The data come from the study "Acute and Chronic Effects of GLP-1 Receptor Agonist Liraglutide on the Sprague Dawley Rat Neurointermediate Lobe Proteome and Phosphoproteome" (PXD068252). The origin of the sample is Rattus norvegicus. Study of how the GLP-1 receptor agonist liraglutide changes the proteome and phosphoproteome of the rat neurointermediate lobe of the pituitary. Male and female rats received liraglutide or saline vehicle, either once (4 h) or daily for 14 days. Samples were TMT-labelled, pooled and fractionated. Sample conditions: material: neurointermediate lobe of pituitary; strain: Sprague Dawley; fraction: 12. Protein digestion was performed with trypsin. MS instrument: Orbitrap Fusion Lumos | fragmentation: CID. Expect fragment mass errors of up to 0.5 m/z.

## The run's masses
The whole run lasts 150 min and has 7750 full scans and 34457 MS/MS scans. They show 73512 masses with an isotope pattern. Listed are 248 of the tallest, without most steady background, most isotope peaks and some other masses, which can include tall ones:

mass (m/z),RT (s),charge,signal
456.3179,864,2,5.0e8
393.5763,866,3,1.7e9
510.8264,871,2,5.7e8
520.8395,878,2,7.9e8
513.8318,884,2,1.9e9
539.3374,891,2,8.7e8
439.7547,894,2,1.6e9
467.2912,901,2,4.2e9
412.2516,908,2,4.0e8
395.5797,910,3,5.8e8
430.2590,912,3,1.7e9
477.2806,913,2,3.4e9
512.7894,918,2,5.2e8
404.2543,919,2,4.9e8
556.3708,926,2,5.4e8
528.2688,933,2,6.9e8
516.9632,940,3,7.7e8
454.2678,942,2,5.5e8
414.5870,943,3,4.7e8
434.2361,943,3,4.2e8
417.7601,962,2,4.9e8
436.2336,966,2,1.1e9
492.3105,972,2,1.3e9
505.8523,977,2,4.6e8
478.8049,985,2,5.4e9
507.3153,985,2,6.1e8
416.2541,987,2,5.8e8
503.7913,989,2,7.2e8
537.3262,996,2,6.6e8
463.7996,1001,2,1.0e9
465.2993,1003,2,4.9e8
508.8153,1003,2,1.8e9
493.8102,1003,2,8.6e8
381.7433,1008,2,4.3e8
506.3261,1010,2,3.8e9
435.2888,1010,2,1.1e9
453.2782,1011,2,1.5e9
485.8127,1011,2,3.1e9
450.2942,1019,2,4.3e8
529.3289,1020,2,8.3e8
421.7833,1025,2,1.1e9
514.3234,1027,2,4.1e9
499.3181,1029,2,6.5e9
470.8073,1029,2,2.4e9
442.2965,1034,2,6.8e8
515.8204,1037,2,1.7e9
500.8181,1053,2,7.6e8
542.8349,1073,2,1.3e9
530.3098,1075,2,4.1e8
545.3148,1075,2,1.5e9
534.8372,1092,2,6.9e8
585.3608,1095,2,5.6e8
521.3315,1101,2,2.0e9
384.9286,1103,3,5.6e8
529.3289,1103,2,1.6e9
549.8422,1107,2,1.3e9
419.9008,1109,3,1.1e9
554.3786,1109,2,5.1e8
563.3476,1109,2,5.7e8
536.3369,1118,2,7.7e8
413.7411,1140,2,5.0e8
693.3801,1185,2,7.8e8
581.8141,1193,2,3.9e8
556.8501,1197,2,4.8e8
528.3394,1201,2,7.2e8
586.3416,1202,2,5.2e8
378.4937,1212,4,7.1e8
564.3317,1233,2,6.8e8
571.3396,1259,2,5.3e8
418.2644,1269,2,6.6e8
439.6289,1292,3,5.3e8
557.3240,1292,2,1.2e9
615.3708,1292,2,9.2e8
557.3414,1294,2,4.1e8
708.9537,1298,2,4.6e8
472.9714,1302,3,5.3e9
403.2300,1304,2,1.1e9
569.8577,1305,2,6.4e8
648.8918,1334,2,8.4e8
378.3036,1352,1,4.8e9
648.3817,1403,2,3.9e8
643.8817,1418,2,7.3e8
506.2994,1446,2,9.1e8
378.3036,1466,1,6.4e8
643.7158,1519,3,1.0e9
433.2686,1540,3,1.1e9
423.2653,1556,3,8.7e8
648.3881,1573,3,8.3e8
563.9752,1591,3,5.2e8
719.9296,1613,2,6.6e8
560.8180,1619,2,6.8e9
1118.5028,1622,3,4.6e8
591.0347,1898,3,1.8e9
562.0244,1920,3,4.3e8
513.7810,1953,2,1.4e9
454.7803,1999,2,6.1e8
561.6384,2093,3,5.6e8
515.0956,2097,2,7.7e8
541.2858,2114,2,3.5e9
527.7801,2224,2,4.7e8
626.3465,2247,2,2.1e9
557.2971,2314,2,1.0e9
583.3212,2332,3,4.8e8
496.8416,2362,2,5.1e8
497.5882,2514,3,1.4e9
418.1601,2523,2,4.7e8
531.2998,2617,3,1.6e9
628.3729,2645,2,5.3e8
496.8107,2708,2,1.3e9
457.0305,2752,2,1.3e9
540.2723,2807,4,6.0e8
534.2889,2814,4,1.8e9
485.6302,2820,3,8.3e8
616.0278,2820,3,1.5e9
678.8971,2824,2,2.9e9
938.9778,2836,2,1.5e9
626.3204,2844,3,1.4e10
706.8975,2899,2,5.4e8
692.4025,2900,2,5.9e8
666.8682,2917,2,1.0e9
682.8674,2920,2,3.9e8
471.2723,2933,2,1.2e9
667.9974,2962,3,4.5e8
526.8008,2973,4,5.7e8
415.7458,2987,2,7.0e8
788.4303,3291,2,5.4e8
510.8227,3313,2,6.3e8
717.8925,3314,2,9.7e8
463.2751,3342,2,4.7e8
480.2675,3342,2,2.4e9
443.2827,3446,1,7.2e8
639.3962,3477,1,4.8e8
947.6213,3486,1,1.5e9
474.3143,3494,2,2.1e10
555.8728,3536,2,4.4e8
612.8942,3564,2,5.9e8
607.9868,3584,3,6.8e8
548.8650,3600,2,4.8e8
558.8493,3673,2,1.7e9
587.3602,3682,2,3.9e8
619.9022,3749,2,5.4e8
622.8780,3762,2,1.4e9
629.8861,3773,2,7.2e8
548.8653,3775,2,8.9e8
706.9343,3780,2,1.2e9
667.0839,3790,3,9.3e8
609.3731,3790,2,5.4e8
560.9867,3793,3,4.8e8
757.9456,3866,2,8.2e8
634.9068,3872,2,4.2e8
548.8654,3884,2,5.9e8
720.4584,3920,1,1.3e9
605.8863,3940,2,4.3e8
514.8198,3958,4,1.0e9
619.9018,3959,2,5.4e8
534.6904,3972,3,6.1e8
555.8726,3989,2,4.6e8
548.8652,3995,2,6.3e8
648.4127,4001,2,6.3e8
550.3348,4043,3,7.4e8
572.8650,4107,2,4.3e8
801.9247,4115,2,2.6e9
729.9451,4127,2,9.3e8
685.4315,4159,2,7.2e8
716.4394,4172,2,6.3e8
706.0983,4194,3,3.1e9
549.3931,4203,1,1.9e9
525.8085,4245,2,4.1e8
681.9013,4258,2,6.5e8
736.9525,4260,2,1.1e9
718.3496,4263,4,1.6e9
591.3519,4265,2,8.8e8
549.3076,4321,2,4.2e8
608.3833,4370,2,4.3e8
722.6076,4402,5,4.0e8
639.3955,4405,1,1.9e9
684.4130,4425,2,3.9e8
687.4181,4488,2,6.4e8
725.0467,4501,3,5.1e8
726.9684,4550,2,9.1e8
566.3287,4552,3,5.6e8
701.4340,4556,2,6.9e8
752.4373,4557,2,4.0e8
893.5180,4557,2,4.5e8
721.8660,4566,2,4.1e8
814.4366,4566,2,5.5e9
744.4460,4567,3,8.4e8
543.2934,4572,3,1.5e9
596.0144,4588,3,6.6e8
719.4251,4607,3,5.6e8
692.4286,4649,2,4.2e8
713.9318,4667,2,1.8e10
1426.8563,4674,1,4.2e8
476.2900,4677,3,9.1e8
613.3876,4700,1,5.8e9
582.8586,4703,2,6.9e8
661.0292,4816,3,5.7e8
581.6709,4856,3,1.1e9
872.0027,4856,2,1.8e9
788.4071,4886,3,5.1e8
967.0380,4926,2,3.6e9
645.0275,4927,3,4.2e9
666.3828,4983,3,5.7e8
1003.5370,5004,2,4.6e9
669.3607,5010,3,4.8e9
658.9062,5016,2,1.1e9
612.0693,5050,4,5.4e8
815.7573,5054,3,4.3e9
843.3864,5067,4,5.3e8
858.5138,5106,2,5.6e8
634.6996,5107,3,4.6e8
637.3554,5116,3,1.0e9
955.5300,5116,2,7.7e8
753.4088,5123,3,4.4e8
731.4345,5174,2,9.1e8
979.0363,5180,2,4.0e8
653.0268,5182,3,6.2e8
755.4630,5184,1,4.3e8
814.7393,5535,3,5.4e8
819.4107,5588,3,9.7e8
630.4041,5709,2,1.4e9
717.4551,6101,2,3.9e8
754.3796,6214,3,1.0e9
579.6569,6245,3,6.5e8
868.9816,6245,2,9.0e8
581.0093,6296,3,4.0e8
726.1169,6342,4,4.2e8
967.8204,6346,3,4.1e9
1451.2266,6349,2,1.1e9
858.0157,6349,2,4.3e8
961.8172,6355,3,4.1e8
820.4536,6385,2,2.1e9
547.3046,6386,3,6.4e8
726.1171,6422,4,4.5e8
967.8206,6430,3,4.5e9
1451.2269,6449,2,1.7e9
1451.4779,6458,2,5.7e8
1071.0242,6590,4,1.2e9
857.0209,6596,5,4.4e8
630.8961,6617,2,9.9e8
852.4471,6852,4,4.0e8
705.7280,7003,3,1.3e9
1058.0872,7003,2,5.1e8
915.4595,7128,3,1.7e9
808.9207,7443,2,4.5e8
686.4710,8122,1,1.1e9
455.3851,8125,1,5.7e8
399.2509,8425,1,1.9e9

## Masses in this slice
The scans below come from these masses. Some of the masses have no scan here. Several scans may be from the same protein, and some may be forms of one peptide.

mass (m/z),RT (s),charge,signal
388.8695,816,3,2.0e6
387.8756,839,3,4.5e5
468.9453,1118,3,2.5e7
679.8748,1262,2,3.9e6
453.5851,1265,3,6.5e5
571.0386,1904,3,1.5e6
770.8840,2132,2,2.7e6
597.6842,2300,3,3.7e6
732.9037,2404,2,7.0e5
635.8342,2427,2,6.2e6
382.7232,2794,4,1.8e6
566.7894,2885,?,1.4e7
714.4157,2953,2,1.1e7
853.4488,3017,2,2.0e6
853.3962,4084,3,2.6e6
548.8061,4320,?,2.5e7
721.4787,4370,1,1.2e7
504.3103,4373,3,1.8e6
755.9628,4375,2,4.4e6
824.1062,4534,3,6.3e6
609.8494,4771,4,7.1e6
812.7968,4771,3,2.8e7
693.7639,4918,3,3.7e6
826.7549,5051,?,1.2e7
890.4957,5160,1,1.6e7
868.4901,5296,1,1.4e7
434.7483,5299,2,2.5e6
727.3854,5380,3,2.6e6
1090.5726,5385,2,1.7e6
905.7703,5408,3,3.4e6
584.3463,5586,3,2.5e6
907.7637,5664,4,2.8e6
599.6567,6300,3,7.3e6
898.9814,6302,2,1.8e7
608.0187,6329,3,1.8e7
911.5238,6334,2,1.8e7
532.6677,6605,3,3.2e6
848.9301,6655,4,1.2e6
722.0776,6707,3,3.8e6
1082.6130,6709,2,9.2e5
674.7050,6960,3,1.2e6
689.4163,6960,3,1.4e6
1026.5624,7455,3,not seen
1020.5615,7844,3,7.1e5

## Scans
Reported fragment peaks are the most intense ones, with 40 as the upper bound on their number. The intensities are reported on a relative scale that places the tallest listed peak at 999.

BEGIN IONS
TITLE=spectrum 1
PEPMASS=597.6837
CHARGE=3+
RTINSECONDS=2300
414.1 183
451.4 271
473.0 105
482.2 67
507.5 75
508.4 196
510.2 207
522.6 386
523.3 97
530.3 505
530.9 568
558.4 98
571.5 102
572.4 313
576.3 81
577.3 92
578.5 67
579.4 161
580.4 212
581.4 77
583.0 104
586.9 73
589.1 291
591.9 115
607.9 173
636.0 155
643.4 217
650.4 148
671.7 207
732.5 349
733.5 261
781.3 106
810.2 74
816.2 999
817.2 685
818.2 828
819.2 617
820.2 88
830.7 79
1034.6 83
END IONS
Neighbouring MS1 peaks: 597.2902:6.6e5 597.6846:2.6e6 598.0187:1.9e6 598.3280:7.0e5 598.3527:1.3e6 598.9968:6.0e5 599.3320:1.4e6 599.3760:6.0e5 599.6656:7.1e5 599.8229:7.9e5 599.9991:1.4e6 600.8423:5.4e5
Assignments:
451.4	y_1 +K(+304.21)
522.6	y_2 +A
732.5	y_4 +PI
530.9	y_7^2 +GRD
607.9	y_9^2 +GP
577.3	b_4
473.0	b_8^2
530.3	b_9^2 +D
830.7	y_5-17
591.9	parent-18^3
Top hit: (+304.21)-GTGGGPGRDPIAK(+304.21), probability 99%

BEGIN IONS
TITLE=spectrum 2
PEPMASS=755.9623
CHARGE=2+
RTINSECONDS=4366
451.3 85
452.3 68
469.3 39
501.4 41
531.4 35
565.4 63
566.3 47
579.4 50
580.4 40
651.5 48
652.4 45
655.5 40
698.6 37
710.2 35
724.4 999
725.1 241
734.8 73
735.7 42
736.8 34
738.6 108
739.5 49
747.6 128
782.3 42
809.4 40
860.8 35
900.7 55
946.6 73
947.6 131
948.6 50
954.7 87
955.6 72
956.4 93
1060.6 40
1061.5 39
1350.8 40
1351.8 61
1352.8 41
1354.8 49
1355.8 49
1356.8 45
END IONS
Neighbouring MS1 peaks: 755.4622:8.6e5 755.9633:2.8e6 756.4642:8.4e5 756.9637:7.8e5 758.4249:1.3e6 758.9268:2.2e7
Assignments:
451.3	y_1 +K(+304.21)
580.4	y_2 +E
651.5	y_3 +A
946.6	y_6 +PVV
452.3	b_1 +(+304.21)-M(+15.99)
565.4	b_2 +I
1060.6	b_7
Top hit: (+304.21)-M(+15.99)IPVVAEK(+304.21), probability 90%

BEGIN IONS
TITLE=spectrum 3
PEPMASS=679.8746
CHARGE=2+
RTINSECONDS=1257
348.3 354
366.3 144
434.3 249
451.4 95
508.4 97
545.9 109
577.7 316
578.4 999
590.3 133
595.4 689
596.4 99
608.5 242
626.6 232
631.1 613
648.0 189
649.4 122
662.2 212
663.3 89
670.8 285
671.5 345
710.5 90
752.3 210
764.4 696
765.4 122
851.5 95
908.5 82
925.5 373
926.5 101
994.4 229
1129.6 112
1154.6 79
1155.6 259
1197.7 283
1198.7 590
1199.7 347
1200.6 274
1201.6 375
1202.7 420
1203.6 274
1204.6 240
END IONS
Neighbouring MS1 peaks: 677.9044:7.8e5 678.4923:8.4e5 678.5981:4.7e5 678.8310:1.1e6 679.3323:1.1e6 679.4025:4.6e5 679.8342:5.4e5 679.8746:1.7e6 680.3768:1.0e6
Assignments:
451.4	y_1 +K(+304.21)
508.4	y_2 +G
595.4	y_3 +S
710.5	y_4 +D
925.5	y_6 +SQ
434.3	b_1 +(+304.21)-E
649.4	b_3 +SQ
764.4	b_4 +D
851.5	b_5 +S
908.5	b_6 +G
670.8	parent-18^2
596.4	y_3 13C
765.4	b_4 13C
926.5	y_6 13C
Top hit: (+304.21)-ESQDSGK(+304.21), probability 98%

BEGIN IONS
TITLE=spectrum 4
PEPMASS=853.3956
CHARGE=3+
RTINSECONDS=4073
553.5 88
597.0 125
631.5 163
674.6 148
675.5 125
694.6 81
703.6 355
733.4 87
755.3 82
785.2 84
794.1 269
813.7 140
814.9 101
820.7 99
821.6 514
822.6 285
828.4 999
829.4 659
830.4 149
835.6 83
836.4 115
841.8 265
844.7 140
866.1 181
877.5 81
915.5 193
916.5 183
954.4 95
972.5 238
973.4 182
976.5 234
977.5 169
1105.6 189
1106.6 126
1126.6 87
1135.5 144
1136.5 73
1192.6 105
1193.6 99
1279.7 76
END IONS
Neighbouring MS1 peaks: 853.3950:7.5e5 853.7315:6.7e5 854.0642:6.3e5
Assignments:
828.4	y_7
915.5	y_8 +S
972.5	y_9 +G
1135.5	y_10 +Y
733.4	b_4
877.5	b_6 +SG
976.5	b_7 +V
1105.6	b_8 +E
794.1	b_13^2
866.1	b_15^2 +GS
703.6	b_12-18^2
597.0	y_11^2 or b_9^2
1192.6	y_11 or b_9
829.4	y_7 13C
973.4	y_9 13C
977.5	b_7 13C
1106.6	b_8 13C
1136.5	y_10 13C
Top hit: (+304.21)-AENNSGVESSSGYGSPGPTWDR, probability 99%

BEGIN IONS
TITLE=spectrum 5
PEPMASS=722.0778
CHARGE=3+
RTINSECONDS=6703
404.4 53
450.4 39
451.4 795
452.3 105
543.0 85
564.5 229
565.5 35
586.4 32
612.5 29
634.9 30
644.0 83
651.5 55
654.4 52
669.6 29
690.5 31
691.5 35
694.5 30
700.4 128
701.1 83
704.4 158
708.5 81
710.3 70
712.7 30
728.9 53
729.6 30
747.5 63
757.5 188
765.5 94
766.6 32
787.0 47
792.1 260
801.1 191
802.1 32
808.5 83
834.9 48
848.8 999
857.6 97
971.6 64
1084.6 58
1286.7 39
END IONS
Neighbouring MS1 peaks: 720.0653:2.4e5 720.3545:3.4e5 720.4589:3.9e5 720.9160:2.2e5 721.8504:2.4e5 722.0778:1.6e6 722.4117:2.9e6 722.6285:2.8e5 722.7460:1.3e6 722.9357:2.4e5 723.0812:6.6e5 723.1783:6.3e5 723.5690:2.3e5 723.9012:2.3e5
Assignments:
451.4	y_1 +K(+304.21)
564.5	y_2 +I
651.5	y_3 +S
708.5	y_4 +G
765.5	y_5 +G
404.4	b_1 +(+304.21)-V
808.5	b_5
971.6	b_6 +Y
1084.6	b_7 +L
543.0	b_7^2
586.4	b_8^2 +S
1286.7	b_9 +D
644.0	b_9^2
700.4	b_10^2 +L
728.9	b_11^2 +G
757.5	b_12^2 +G
801.1	b_13^2 +S
857.6	b_14^2 +I
690.5	y_4-18
747.5	y_5-18
634.9	b_9-18^2
792.1	b_13-18^2
848.8	b_14-18^2
452.3	y_1 13C
565.5	y_2 13C
766.6	y_5 13C
Top hit: (+304.21)-VFAN(+0.98)AYLSDLGGSIK(+304.21), probability 90%

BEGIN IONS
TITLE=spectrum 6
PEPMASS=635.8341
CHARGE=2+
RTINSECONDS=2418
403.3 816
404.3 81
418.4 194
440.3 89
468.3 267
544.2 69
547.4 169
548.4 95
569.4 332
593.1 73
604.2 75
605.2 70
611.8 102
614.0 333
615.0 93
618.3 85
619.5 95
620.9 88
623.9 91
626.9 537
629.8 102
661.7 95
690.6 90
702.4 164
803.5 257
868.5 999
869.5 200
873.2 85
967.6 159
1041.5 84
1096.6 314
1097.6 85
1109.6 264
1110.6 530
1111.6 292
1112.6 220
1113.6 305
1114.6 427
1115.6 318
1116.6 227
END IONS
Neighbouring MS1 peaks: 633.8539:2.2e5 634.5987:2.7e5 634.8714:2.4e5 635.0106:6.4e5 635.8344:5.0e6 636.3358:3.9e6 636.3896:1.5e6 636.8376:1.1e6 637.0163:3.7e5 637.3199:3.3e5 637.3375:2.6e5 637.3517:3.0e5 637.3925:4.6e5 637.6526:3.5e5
Assignments:
403.3	y_3 +VER
702.4	y_6 +PSD
803.5	y_7 +T
468.3	b_1 +(+304.21)-Y
569.4	b_2 +T
868.5	b_5 +PSD
967.6	b_6 +V
1096.6	b_7 +E
440.3	a_1
626.9	parent-18^2
404.3	y_3 13C
869.5	b_5 13C
1097.6	b_7 13C
Top hit: (+304.21)-YTPSDVER, probability 90%

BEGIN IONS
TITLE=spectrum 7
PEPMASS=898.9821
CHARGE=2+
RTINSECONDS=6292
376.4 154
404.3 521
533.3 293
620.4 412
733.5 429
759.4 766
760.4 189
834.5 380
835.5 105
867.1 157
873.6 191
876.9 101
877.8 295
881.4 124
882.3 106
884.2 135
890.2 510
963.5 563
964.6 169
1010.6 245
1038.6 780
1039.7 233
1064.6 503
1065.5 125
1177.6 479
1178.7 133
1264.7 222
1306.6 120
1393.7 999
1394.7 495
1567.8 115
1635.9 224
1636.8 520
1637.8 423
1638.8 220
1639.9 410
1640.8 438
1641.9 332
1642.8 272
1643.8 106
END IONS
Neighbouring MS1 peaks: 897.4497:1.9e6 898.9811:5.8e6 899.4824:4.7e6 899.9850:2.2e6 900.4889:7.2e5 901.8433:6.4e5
Assignments:
533.3	y_5
759.4	y_7 +PE
963.5	y_9 +GF
1064.6	y_10 +T
1177.6	y_11 +L
1306.6	y_12 +E
1393.7	y_13 +S
404.3	b_1 +(+304.21)-V
620.4	b_3 +SE
733.5	b_4 +L
834.5	b_5 +T
1038.6	b_7 +GF
1264.7	b_9 +PE
873.6	b_6-18
376.4	a_1
1010.6	a_7
890.2	parent-18^2
760.4	y_7 13C
835.5	b_5 13C
964.6	y_9 13C
1039.7	b_7 13C
1065.5	y_10 13C
1178.7	y_11 13C
1394.7	y_13 13C
Top hit: (+304.21)-VSELTGFPEMLGGR, probability 99%

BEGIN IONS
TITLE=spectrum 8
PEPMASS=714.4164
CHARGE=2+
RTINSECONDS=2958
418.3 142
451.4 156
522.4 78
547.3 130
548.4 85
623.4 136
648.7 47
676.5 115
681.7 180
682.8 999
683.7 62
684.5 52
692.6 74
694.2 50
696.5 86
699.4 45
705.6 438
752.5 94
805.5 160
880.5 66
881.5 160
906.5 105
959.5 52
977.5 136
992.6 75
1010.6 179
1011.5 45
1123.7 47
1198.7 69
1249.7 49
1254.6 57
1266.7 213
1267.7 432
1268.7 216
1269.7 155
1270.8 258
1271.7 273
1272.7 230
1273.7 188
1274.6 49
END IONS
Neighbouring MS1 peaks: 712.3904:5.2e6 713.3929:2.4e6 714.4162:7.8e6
Assignments:
451.4	y_1 +K(+304.21)
522.4	y_2 +A
623.4	y_3 +T
752.5	y_4 +E
881.5	y_5 +E
1010.6	y_6 +E
418.3	b_1 +(+304.21)-L
547.3	b_2 +E
676.5	b_3 +E
805.5	b_4 +E
906.5	b_5 +T
977.5	b_6 +A
992.6	y_6-18
959.5	b_6-18
705.6	parent-18^2
1011.5	y_6 13C
Top hit: (+304.21)-LEEETAK(+304.21), probability 99%

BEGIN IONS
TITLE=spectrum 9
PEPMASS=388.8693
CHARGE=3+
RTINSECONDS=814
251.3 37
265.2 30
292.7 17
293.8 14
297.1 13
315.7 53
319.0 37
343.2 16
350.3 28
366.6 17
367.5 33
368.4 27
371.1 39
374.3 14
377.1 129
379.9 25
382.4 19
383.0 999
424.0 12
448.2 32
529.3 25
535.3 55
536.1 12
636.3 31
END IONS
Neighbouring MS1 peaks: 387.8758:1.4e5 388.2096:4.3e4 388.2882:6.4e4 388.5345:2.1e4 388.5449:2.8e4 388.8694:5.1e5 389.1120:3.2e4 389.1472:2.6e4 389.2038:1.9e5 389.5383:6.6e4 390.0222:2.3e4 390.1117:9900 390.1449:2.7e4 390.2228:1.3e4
Assignments:
448.2	y_4
535.3	y_5 +S
636.3	y_6 +T
529.3	b_2 +(+304.21)-SH
265.2	b_2^2
315.7	b_3^2 +T
350.3	b_4-18^2
383.0	parent-18^3
536.1	y_5 13C
Top hit: (+304.21)-SHTSEGSR, probability 98%

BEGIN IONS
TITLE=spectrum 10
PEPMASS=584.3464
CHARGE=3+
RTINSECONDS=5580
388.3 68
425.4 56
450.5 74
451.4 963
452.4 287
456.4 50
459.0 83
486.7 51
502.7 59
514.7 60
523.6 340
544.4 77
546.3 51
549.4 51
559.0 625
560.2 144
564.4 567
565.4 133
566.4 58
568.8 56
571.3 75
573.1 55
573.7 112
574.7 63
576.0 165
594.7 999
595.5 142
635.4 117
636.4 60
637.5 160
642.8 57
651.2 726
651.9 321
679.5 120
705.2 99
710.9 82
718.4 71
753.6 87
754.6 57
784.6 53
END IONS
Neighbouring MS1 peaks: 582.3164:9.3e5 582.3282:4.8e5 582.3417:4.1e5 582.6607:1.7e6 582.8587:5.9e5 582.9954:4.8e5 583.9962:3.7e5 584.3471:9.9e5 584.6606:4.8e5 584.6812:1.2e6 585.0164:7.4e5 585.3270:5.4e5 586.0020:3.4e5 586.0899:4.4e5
Assignments:
451.4	y_1 +K(+304.21)
564.4	y_2 +L
635.4	y_3 +A
753.6	b_4
459.0	b_5^2 +Y
523.6	b_6^2 +E
559.0	b_7^2 +A
594.7	b_8^2 +A
651.2	b_9^2 +L
679.5	y_9-18^2
452.4	y_1 13C
565.4	y_2 13C
636.4	y_3 13C
Top hit: (+304.21)-AITYYEAALK(+304.21), probability 90%

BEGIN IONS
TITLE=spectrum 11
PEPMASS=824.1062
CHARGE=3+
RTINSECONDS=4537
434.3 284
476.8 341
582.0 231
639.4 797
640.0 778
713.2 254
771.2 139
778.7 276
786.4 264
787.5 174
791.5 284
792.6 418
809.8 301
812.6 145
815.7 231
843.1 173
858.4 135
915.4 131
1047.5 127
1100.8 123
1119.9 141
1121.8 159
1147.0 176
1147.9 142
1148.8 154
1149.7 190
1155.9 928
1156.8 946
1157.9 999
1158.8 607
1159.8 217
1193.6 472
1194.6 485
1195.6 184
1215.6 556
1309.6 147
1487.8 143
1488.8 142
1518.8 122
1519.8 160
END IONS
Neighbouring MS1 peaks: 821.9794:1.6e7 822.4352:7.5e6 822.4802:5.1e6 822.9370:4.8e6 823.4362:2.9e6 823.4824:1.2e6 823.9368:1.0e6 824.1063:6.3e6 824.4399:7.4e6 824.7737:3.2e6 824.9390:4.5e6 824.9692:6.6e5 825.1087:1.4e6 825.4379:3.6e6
Assignments:
786.4	y_7
915.4	y_8 +E
1193.6	y_10 +FM
1518.8	y_13 +PLD
476.8	b_3^2 +(+304.21)-SK(+304.21)Q
582.0	b_5^2 +PL
639.4	b_6^2 +D
713.2	b_7^2 +F
778.7	b_8^2 +M
843.1	b_9^2 +E
1148.8	b_15^2
787.5	y_7 13C
Top hit: (+304.21)-SK(+304.21)QPLDFMEGNQNTPR, probability 90%

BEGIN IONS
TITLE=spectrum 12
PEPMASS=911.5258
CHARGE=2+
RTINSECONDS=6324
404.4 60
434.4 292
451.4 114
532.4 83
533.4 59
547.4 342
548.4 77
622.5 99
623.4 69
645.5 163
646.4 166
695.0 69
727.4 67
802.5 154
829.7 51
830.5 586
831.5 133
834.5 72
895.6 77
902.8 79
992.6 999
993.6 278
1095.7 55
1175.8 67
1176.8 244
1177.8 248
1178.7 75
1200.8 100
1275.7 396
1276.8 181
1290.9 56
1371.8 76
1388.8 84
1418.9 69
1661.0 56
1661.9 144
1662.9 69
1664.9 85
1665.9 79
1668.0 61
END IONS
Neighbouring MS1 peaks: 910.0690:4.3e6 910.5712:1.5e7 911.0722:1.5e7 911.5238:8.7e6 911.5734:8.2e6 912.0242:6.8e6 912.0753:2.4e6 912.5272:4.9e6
Assignments:
451.4	y_1 +K(+304.21)
727.4	y_3 +FE
895.6	y_5 +PA
992.6	y_6 +P
1275.7	y_8 +PW
1388.8	y_9 +L
695.0	y_9^2
434.4	b_1 +(+304.21)-E
547.4	b_2 +L
830.5	b_4 +PW
1095.7	b_7 +PPA
802.5	a_4
902.8	parent-18^2
548.4	b_2 13C
831.5	b_4 13C
993.6	y_6 13C
1276.8	y_8 13C
Top hit: (+304.21)-ELPWPPAFEK(+304.21), probability 99%

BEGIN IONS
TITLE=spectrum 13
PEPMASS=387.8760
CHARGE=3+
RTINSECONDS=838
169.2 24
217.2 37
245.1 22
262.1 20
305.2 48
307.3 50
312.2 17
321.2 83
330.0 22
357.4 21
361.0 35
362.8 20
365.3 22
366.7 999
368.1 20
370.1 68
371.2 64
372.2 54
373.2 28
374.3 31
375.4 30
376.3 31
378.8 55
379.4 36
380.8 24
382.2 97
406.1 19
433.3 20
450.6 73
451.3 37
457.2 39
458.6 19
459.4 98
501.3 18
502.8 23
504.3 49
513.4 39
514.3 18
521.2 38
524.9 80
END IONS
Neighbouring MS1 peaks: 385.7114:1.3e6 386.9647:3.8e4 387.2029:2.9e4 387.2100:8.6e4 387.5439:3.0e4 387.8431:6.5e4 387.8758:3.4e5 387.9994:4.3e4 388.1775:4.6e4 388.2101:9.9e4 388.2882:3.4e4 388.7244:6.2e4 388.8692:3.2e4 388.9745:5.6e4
Assignments:
374.3	y_3 +QAR
521.2	y_4 +M(+15.99)
433.3	b_1 +(+304.21)-Q
504.3	b_2 +A
321.2	b_3^2 or y_5-17^2
382.2	parent-18^3
Top hit: (+304.21)-QAHM(+15.99)QAR, probability 90%

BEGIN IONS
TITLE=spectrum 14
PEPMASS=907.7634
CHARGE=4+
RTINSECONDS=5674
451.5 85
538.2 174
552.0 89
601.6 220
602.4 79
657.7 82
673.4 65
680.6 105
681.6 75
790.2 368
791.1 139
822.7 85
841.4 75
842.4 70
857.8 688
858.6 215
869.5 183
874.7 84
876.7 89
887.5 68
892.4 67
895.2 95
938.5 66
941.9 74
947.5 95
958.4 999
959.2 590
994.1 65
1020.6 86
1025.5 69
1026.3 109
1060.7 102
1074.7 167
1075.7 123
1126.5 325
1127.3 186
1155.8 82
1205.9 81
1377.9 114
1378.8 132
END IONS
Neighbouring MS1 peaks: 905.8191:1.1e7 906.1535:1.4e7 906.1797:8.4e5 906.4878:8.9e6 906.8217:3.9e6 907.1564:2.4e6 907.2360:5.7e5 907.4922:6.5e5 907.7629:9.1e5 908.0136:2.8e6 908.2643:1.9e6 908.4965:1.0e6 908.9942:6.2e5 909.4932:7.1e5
Assignments:
451.5	y_1 +K(+304.21)
1074.7	y_8
657.7	y_11^2 +PAA
790.2	y_14^2 +PPA
958.4	y_18^2
1126.5	y_22^2
1377.9	b_12
857.8	b_16^2
941.9	b_18^2 +PA
1025.5	b_20^2 +PA
538.2	y_2 or y_8^2
1075.7	y_8 13C
Top hit: (+304.21)-EAASGVTVTVTGPPAAPAPAPPAPAAPAPGTLSK(+304.21), probability 60%; alternatively none of these, probability 40%

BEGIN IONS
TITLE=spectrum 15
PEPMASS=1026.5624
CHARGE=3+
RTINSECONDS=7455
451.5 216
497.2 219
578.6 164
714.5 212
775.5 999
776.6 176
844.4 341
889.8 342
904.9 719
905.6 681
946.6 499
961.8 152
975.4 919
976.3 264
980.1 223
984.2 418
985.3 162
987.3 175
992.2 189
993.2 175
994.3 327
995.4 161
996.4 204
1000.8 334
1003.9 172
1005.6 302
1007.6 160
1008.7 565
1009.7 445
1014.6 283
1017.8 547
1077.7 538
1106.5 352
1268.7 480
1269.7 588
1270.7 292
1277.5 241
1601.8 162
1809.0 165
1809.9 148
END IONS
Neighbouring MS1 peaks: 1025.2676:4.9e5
Assignments:
714.5	y_6
904.9	y_17^2
578.6	b_7^2
1268.7	b_8 +L
775.5	b_11^2 +PPS
1277.5	b_21-18^2
Top hit: (+304.21)-EGM(+15.99)QLIYLPPSPLLAESTTPITDIR picked at isotope +2, probability 60%; alternatively none of these, probability 40%

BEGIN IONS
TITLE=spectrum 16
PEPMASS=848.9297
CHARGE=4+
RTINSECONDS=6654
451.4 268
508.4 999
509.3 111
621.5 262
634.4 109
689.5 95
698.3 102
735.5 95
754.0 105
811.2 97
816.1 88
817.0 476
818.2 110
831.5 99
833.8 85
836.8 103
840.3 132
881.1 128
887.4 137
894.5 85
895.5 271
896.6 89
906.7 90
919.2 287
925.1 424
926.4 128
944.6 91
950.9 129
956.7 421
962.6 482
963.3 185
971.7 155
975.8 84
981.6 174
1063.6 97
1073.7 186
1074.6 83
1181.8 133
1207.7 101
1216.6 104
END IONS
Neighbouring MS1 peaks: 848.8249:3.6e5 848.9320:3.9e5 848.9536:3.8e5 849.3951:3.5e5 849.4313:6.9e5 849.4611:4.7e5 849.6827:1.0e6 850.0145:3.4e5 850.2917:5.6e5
Assignments:
451.4	y_1 +K(+304.21)
508.4	y_2 +G
621.5	y_3 +L
944.6	y_6 +PLL
735.5	b_5
895.5	b_6 +C(+57.02)
1073.7	b_17^2
1181.8	b_19^2 +DT
971.7	b_16-18^2
509.3	y_2 13C
896.6	b_6 13C
Top hit: (+304.21)-GTGSQC(+57.02)PTSQSESNSFWDTSPLLLGK(+304.21), probability 60%; alternatively none of these, probability 40%

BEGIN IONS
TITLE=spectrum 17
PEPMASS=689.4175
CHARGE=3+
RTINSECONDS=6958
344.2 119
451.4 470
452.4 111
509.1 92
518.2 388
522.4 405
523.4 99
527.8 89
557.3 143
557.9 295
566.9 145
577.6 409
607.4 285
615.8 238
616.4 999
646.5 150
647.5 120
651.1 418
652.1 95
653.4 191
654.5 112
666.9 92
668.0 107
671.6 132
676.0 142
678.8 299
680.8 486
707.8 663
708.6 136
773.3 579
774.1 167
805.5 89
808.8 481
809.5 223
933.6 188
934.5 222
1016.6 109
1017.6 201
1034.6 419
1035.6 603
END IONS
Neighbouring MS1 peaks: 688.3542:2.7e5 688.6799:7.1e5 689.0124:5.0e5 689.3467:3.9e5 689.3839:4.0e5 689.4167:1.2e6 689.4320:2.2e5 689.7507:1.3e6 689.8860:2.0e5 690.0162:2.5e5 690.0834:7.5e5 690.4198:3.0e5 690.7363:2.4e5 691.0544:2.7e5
Assignments:
451.4	y_1 +K(+304.21)
522.4	y_2 +A
653.4	y_3 +M
527.8	b_8^2
577.6	b_9^2 +V
651.1	b_10^2 +F
707.8	b_11^2 +L
773.3	b_12^2 +M
808.8	b_13^2 +A
452.4	y_1 13C
523.4	y_2 13C
Top hit: (+304.21)-SVPGLPQAVFLMAK(+304.21), probability 90%

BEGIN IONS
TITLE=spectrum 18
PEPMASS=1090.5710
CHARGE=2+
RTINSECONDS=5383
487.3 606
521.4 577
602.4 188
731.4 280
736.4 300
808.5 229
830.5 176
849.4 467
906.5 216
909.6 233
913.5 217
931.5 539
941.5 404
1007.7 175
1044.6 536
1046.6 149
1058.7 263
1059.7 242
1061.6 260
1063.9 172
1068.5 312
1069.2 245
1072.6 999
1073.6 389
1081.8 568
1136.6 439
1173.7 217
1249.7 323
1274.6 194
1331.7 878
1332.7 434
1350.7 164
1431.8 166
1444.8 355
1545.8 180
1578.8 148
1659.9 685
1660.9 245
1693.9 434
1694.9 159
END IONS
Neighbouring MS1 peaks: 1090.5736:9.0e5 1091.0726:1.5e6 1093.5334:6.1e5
Assignments:
487.3	y_4
602.4	y_5 +D
731.4	y_6 +E
830.5	y_7 +V
931.5	y_8 +T
1044.6	y_9 +I
1173.7	y_10 +E
1274.6	y_11 +T
1331.7	y_12 +G
1444.8	y_13 +L
1545.8	y_14 +T
1659.9	y_15 +N
521.4	b_2 +(+304.21)-TD
736.4	b_4 +NT
849.4	b_5 +L
906.5	b_6 +G
1007.7	b_7 +T
1136.6	b_8 +E
1249.7	b_9 +I
1350.7	b_10 +T
1578.8	b_12 +VE
1693.9	b_13 +D
913.5	y_8-18
1431.8	b_11-18
1081.8	parent-18^2
1332.7	y_12 13C
1660.9	y_15 13C
1694.9	b_13 13C
Top hit: (+304.21)-TDNTLGTEITVEDQLAR, probability 99%

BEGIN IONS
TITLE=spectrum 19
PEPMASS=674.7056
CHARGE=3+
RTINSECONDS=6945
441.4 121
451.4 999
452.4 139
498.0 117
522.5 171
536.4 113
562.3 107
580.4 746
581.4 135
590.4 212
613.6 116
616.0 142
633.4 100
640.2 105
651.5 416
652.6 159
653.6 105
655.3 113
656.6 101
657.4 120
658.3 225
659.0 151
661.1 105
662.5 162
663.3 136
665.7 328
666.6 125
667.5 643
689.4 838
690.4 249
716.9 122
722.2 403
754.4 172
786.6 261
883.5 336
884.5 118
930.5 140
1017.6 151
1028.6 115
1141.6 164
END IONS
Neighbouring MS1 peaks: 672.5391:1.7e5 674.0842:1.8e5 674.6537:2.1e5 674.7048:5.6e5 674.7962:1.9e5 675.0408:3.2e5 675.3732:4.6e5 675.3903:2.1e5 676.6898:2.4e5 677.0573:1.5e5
Assignments:
451.4	y_1 +K(+304.21)
580.4	y_2 +E
651.5	y_3 +A
441.4	y_5^2 +TE
498.0	y_6^2 +L
667.5	y_9^2 +PEL
716.9	y_10^2 +V
590.4	b_5
689.4	b_6 +V
1028.6	b_9 +PEL
1141.6	b_10 +L
722.2	b_13^2 +TEA
786.6	b_14^2 +E
633.4	y_3-18
452.4	y_1 13C
581.4	y_2 13C
652.6	y_3 13C
690.4	b_6 13C
Top hit: ALFEEVPELLTEAEK(+304.21), probability 99%

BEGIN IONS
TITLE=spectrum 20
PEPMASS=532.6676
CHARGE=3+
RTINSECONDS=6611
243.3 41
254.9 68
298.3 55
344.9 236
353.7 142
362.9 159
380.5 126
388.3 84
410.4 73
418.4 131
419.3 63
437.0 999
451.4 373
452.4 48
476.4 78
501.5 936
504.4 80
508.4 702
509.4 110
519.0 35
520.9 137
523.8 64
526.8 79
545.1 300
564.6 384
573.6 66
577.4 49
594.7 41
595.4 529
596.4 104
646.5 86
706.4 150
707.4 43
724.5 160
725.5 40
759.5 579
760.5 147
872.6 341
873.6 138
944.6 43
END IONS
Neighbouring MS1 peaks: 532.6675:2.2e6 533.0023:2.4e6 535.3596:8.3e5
Assignments:
451.4	y_1 +K(+304.21)
508.4	y_2 +G
254.9	y_2^2
595.4	y_3 +S
298.3	y_3^2
724.5	y_4 +E
362.9	y_4^2
418.4	b_1 +(+304.21)-I
646.5	b_3 +LD
759.5	b_4 +L
380.5	b_4^2
872.6	b_5 +I
437.0	b_5^2
501.5	b_6^2 +E
545.1	b_7^2 +S
573.6	b_8^2 +G
577.4	y_3-18
706.4	y_4-18
353.7	y_4-18^2
410.4	y_5-18^2
564.6	b_8-18^2
526.8	parent-18^3
452.4	y_1 13C
509.4	y_2 13C
596.4	y_3 13C
725.5	y_4 13C
760.5	b_4 13C
873.6	b_5 13C
Top hit: (+304.21)-ILDLIESGK(+304.21), probability 99%

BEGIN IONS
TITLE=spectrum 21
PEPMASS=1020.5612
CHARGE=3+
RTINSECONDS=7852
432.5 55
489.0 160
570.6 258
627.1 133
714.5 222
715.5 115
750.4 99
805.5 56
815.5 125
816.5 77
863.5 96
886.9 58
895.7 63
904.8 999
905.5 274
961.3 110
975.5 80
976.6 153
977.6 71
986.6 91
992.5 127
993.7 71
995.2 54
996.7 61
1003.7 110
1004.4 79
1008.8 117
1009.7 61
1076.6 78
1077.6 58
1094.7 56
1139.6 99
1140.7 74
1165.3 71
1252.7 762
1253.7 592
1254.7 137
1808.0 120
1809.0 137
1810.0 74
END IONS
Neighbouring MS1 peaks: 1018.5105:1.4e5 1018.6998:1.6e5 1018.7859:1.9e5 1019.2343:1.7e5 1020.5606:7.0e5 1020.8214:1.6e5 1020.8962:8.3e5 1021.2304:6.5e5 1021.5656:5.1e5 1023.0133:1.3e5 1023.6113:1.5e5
Assignments:
714.5	y_6
815.5	y_7 +T
1003.7	y_9 +ST
1808.0	y_17
904.8	y_17^2
961.3	y_18^2 +L
750.4	b_4
863.5	b_5 +L
432.5	b_5^2
976.6	b_6 +I
489.0	b_6^2
1139.6	b_7 +Y
570.6	b_7^2
1252.7	b_8 +L
627.1	b_8^2
986.6	y_9-17
895.7	y_17-18^2
816.5	y_7 13C
977.6	b_6 13C
1140.7	b_7 13C
1253.7	b_8 13C
1809.0	y_17 13C
Top hit: (+304.21)-EGMQLIYLPPSPLLAESTTPITDIR, probability 90%

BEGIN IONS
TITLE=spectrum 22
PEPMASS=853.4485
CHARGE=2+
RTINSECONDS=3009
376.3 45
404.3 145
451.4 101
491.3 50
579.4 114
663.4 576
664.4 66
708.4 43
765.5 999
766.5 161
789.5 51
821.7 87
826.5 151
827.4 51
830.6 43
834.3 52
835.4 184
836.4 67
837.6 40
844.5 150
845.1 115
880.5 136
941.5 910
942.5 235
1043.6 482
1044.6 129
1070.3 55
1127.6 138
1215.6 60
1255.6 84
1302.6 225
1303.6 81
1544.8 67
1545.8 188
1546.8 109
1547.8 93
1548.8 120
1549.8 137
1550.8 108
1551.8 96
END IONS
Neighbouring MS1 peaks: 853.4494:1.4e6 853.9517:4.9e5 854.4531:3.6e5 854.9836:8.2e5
Assignments:
451.4	y_1 +K(+304.21)
579.4	y_2 +Q
708.4	y_3 +E
765.5	y_4 +G
880.5	y_5 +N(+0.98)
1043.6	y_6 +Y
1215.6	y_8 +GD
1302.6	y_9 +S
404.3	b_1 +(+304.21)-V
491.3	b_2 +S
663.4	b_4 +GD
826.5	b_5 +Y
941.5	b_6 +N(+0.98)
1127.6	b_8 +GE
1255.6	b_9 +Q
376.3	a_1
844.5	parent-18^2
664.4	b_4 13C
766.5	y_4 13C
827.4	b_5 13C
942.5	b_6 13C
1044.6	y_6 13C
1303.6	y_9 13C
Top hit: (+304.21)-VSGDYN(+0.98)GEQK(+304.21), probability 99%

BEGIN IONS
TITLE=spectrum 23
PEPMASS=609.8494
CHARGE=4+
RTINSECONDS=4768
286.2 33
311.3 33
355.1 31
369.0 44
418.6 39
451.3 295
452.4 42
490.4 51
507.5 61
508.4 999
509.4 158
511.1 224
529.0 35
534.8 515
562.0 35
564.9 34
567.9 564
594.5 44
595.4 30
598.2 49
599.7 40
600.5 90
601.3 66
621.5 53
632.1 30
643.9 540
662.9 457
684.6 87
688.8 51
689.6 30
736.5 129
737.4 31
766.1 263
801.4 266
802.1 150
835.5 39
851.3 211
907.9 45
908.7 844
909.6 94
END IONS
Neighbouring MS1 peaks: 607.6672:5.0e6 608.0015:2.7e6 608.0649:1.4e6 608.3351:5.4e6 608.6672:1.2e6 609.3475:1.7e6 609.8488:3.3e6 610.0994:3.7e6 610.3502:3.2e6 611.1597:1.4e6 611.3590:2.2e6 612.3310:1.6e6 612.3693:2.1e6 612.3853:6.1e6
Assignments:
451.3	y_1 +K(+304.21)
508.4	y_2 +G
621.5	y_3 +L
311.3	y_3^2
736.5	y_4 +D
835.5	y_5 +V
684.6	b_6^2
766.1	b_7^2 +Y
801.4	b_8^2 +A
851.3	b_9^2 +V
908.7	b_10^2 +D
452.4	y_1 13C
509.4	y_2 13C
Top hit: (+304.21)-K(+304.21)LENC(+57.02)NYAVDLGK(+304.21), probability 99%

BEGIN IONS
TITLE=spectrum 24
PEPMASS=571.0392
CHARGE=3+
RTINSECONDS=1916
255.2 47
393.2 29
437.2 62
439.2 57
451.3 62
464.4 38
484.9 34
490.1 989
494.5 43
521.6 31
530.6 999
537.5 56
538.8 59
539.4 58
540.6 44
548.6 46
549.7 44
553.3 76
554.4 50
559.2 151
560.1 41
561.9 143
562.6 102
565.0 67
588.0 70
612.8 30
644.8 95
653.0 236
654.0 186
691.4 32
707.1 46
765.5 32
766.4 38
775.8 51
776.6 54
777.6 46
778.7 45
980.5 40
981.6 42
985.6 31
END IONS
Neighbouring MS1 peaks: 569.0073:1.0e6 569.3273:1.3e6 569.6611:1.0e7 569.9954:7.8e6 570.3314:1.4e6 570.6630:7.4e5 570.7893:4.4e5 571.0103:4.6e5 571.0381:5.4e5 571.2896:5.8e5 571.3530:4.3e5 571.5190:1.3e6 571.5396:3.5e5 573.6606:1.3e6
Assignments: no ion series assigned
Top hit: none found

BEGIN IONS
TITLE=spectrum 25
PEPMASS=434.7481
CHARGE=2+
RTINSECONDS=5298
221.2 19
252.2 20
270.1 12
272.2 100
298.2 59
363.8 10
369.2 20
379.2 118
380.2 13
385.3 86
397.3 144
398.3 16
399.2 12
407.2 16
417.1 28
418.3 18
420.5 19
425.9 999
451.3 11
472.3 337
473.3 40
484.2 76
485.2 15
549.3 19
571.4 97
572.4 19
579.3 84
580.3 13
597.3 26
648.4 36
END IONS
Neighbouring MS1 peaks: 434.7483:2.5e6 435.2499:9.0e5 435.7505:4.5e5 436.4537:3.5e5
Assignments:
272.2	y_2 +PR
385.3	y_3 +L
597.3	b_6
579.3	b_6-18
425.9	parent-18^2
580.3	b_6-18 13C
Top hit: (+42.01)-EAAAVLPR, probability 90%

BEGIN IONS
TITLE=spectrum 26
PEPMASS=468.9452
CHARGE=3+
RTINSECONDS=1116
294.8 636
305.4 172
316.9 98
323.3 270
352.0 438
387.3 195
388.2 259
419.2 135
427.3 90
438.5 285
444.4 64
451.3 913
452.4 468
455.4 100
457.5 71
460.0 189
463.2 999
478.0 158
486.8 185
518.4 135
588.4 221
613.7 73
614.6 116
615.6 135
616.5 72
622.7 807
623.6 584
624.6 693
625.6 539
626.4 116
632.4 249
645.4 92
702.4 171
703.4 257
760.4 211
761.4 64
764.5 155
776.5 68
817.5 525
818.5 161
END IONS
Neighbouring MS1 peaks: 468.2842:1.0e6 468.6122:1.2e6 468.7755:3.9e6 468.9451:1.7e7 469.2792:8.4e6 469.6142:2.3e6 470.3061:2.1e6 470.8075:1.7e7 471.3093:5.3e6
Assignments:
451.3	y_1 +K(+304.21)
588.4	y_2 +H
294.8	y_2^2
645.4	y_3 +G
323.3	y_3^2
702.4	y_4 +G
387.3	y_5^2 +A
444.4	y_6^2 +N
419.2	b_1 +(+304.21)-N
518.4	b_2 +V
632.4	b_3 +N
703.4	b_4 +A
760.4	b_5 +G
817.5	b_6 +G
478.0	b_7^2 +H
352.0	y_4^2 or b_4^2
463.2	parent-18^3
761.4	b_5 13C
818.5	b_6 13C
Top hit: (+304.21)-NVNAGGHK(+304.21), probability 99%

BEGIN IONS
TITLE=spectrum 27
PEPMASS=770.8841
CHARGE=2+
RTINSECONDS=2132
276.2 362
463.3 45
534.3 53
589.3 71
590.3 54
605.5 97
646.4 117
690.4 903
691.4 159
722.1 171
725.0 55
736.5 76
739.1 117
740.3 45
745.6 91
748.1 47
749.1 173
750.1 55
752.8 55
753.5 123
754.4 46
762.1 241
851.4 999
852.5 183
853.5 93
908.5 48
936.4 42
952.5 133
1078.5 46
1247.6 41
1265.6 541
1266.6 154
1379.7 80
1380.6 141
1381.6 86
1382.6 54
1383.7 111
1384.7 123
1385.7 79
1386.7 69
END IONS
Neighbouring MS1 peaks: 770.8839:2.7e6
Assignments:
276.2	y_2 +TR
589.3	y_5 +PTD
690.4	y_6 +T
936.4	y_8 +MD
1078.5	y_10 +AA
463.3	b_2 +(+304.21)-GT
534.3	b_3 +A
605.5	b_4 +A
736.5	b_5 +M
851.4	b_6 +D
952.5	b_7 +T
1265.6	b_10 +PTD
1247.6	b_10-18
762.1	parent-18^2
691.4	y_6 13C
852.5	b_6 13C
1266.6	b_10 13C
Top hit: (+304.21)-GTAAMDTPTDTR, probability 99%

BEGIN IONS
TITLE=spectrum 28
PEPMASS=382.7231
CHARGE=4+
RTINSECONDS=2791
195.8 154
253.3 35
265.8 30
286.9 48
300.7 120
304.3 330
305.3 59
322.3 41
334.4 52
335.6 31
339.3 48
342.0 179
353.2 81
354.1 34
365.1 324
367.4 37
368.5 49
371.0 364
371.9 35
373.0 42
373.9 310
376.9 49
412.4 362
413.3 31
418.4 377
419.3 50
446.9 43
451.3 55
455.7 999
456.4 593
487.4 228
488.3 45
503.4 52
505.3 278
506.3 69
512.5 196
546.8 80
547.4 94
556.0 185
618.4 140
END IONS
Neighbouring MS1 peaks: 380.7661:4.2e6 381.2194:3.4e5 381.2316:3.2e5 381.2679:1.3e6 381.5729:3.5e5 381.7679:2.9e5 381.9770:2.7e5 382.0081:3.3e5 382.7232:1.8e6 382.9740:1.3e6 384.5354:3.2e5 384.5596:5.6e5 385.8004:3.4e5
Assignments:
334.4	y_5^2
412.4	y_7^2 +GV
455.7	y_8^2 +S
304.3	y_8^3
512.5	y_9^2 +L
342.0	y_9^3
556.0	y_10^2 +S
371.0	y_10^3
418.4	b_1 +(+304.21)-I
505.3	b_2 +S
618.4	b_3 +L
546.8	y_10-18^2
487.4	b_2-18
419.3	b_1 13C
488.3	b_2-18 13C
506.3	b_2 13C
Top hit: (+304.21)-ISLSGVHHFAR, probability 90%

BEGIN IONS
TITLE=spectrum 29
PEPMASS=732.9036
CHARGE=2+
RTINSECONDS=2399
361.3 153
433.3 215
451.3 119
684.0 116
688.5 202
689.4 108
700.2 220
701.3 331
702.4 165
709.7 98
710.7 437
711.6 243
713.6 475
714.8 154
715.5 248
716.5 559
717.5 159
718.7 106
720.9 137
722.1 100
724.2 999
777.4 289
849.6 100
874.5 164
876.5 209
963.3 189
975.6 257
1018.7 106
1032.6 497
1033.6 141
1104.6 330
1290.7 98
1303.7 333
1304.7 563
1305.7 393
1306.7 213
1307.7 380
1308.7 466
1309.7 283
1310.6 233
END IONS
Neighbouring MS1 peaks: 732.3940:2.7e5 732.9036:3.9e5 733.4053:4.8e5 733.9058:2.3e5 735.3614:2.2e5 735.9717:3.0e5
Assignments:
361.3	y_3 +VSR
688.5	y_6 +VVE
874.5	y_8 +GE
1032.6	y_10 +GT
433.3	b_1 +(+304.21)-Q
777.4	b_5
876.5	b_6 +V
1104.6	b_8 +VE
1290.7	b_10 +VS
975.6	y_9 or b_7
724.2	parent-18^2
689.4	y_6 13C
1033.6	y_10 13C
Top hit: (+304.21)-QGTGEVVEVSR, probability 99%

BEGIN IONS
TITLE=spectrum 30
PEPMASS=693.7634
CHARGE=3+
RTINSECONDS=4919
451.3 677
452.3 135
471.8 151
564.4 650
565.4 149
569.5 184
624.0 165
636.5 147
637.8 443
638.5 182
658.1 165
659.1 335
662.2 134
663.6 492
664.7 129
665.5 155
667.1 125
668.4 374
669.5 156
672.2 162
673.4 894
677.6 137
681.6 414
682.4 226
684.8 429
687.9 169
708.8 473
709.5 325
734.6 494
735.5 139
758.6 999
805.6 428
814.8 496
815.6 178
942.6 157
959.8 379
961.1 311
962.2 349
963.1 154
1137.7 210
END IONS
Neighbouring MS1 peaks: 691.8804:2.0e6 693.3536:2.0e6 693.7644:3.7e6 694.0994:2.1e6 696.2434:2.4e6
Assignments:
451.3	y_1 +K(+304.21)
564.4	y_2 +L
663.6	y_3 +V
734.6	y_4 +A
805.6	y_5 +A
942.6	y_6 +H
471.8	y_6^2
658.1	y_9^2 +C(+57.02)VI
668.4	b_3 +(+304.21)-HLL
1137.7	b_7
569.5	b_7^2
637.8	b_8^2 +H
673.4	b_9^2 +A
708.8	b_10^2 +A
758.6	b_11^2 +V
814.8	b_12^2 +L
687.9	parent-18^3
452.3	y_1 13C
565.4	y_2 13C
664.7	y_3 13C
669.5	b_3 13C
735.5	y_4 13C
Top hit: (+304.21)-HLLPC(+57.02)VIHAAVLK(+304.21), probability 99%

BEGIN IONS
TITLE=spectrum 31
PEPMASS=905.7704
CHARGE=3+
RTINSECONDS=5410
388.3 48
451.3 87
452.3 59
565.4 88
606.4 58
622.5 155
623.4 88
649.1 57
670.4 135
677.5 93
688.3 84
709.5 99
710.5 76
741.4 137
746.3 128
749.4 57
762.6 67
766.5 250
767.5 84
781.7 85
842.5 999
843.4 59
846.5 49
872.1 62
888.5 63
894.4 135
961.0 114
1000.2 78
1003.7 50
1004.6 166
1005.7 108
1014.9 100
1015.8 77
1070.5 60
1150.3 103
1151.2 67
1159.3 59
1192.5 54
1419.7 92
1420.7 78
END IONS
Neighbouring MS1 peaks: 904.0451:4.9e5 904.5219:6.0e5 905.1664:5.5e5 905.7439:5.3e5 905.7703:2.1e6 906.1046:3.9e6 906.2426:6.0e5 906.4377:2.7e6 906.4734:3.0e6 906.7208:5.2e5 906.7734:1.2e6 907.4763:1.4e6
Assignments:
451.3	y_1 +K(+304.21)
565.4	y_2 +N
622.5	y_3 +G
709.5	y_4 +S
766.5	y_5 +G
894.4	y_6 +Q
649.1	y_10^2
762.6	y_13^2 +GAV
1014.9	y_17^2
1159.3	y_19^2 +C(+57.02)E
688.3	b_6
1192.5	b_10
1419.7	b_13 +GAV
746.3	b_14^2 +A
781.7	b_15^2 +A
749.4	y_5-17
670.4	b_6-18
767.5	y_5 13C
1420.7	b_13 13C
Top hit: VTVVC(+57.02)EPEDYGAVAAEMQGSGNK(+304.21), probability 90%

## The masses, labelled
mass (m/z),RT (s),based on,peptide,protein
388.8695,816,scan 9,(+304.21)-SHTSEGSR,Ndrg1
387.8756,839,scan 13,(+304.21)-QAHM(+15.99)QAR,Dpp3
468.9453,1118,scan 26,(+304.21)-NVNAGGHK(+304.21),Vdac1
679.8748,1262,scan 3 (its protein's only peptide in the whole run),(+304.21)-ESQDSGK(+304.21),Nes (rests on one peptide)
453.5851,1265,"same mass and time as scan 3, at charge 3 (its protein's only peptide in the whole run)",(+304.21)-ESQDSGK(+304.21),Nes (rests on one peptide)
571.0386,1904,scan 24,unknown,-
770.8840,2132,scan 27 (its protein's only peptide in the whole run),(+304.21)-GTAAMDTPTDTR,Ercc4 (rests on one peptide)
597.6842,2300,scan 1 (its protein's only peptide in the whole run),(+304.21)-GTGGGPGRDPIAK(+304.21),Akap17a (rests on one peptide)
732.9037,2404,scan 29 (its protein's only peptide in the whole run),(+304.21)-QGTGEVVEVSR,Card6 (rests on one peptide)
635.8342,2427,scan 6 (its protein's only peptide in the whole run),(+304.21)-YTPSDVER,Dtx3l (rests on one peptide)
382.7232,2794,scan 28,(+304.21)-ISLSGVHHFAR,Clstn1
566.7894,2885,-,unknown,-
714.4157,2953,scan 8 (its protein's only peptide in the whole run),(+304.21)-LEEETAK(+304.21),Mtrf1l (rests on one peptide)
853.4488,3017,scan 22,(+304.21)-VSGDYN(+0.98)GEQK(+304.21),Plcl1
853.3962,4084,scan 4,(+304.21)-AENNSGVESSSGYGSPGPTWDR,Dhx9
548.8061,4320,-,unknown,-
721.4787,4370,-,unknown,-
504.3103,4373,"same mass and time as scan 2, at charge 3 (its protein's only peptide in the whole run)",(+304.21)-M(+15.99)IPVVAEK(+304.21),Ces1d (rests on one peptide)
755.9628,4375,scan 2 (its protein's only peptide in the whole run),(+304.21)-M(+15.99)IPVVAEK(+304.21),Ces1d (rests on one peptide)
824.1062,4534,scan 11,(+304.21)-SK(+304.21)QPLDFMEGNQNTPR,Plcl1
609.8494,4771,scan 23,(+304.21)-K(+304.21)LENC(+57.02)NYAVDLGK(+304.21),Lcp1
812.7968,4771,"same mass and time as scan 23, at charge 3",(+304.21)-K(+304.21)LENC(+57.02)NYAVDLGK(+304.21),Lcp1
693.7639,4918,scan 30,(+304.21)-HLLPC(+57.02)VIHAAVLK(+304.21),Rab3gap1
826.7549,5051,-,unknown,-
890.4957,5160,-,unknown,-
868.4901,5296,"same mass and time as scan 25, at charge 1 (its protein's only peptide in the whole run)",(+42.01)-EAAAVLPR,Olfml2a (rests on one peptide)
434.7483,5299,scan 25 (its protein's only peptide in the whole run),(+42.01)-EAAAVLPR,Olfml2a (rests on one peptide)
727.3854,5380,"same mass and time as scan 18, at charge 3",(+304.21)-TDNTLGTEITVEDQLAR,Vdac1
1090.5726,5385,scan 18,(+304.21)-TDNTLGTEITVEDQLAR,Vdac1
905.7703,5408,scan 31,VTVVC(+57.02)EPEDYGAVAAEMQGSGNK(+304.21),Atic
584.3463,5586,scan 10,(+304.21)-AITYYEAALK(+304.21),Ttc21b
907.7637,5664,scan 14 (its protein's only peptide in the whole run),(+304.21)-EAASGVTVTVTGPPAAPAPAPPAPAAPAPGTLSK(+304.21) (uncertain),"Cacng8, if the peptide is right (rests on one peptide)"
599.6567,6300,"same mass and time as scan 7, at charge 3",(+304.21)-VSELTGFPEMLGGR,Atic
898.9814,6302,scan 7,(+304.21)-VSELTGFPEMLGGR,Atic
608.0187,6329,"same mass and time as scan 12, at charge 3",(+304.21)-ELPWPPAFEK(+304.21),Dpp3
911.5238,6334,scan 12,(+304.21)-ELPWPPAFEK(+304.21),Dpp3
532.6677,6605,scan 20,(+304.21)-ILDLIESGK(+304.21),Aldh1a1 (or a close relative)
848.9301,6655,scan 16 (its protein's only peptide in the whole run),(+304.21)-GTGSQC(+57.02)PTSQSESNSFWDTSPLLLGK(+304.21) (uncertain),"Ltbp3, if the peptide is right (rests on one peptide)"
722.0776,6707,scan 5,(+304.21)-VFAN(+0.98)AYLSDLGGSIK(+304.21),Aldh1a1
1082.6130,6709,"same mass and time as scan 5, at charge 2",(+304.21)-VFAN(+0.98)AYLSDLGGSIK(+304.21),Aldh1a1
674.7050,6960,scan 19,ALFEEVPELLTEAEK(+304.21),Atic
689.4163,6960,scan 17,(+304.21)-SVPGLPQAVFLMAK(+304.21),Ttc21b
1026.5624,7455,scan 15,(+304.21)-EGM(+15.99)QLIYLPPSPLLAESTTPITDIR picked at isotope +2 (uncertain),"Nrdc, if the peptide is right"
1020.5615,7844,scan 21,(+304.21)-EGMQLIYLPPSPLLAESTTPITDIR,Nrdc

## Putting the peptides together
- Scans 5 and 20: 2 peptides of Aldehyde dehydrogenase 1A1 (Aldh1a1, P51647). These scans cover residues 114-128 and 354-362 of its 501 residues. 1 of the peptides could also come from a close relative.
- Scans 7, 19 and 31: 3 peptides of Bifunctional purine biosynthesis protein ATIC (Atic, O35567). These scans cover residues 51-64, 142-164 and 510-524 of its 592 residues.
- Scans 10 and 17: 2 peptides of Tetratricopeptide repeat domain 21B (Ttc21b, A0A8I6GBB8). These scans cover residues 487-500 and 774-783 of its 1315 residues.
- Scans 11 and 22: 2 peptides of Inactive phospholipase C-like protein 1 (Plcl1, Q62688). These scans cover residues 226-241 and 569-578 of its 1096 residues.
- Scans 12 and 13: 2 peptides of Dipeptidyl peptidase 3 (Dpp3, O55096). These scans cover residues 356-365 and 566-572 of its 738 residues.
- Scans 18 and 26: 2 peptides of Non-selective voltage-gated ion channel VDAC1 (Vdac1, Q9Z2L0). These scans cover residues 77-93 and 267-274 of its 283 residues.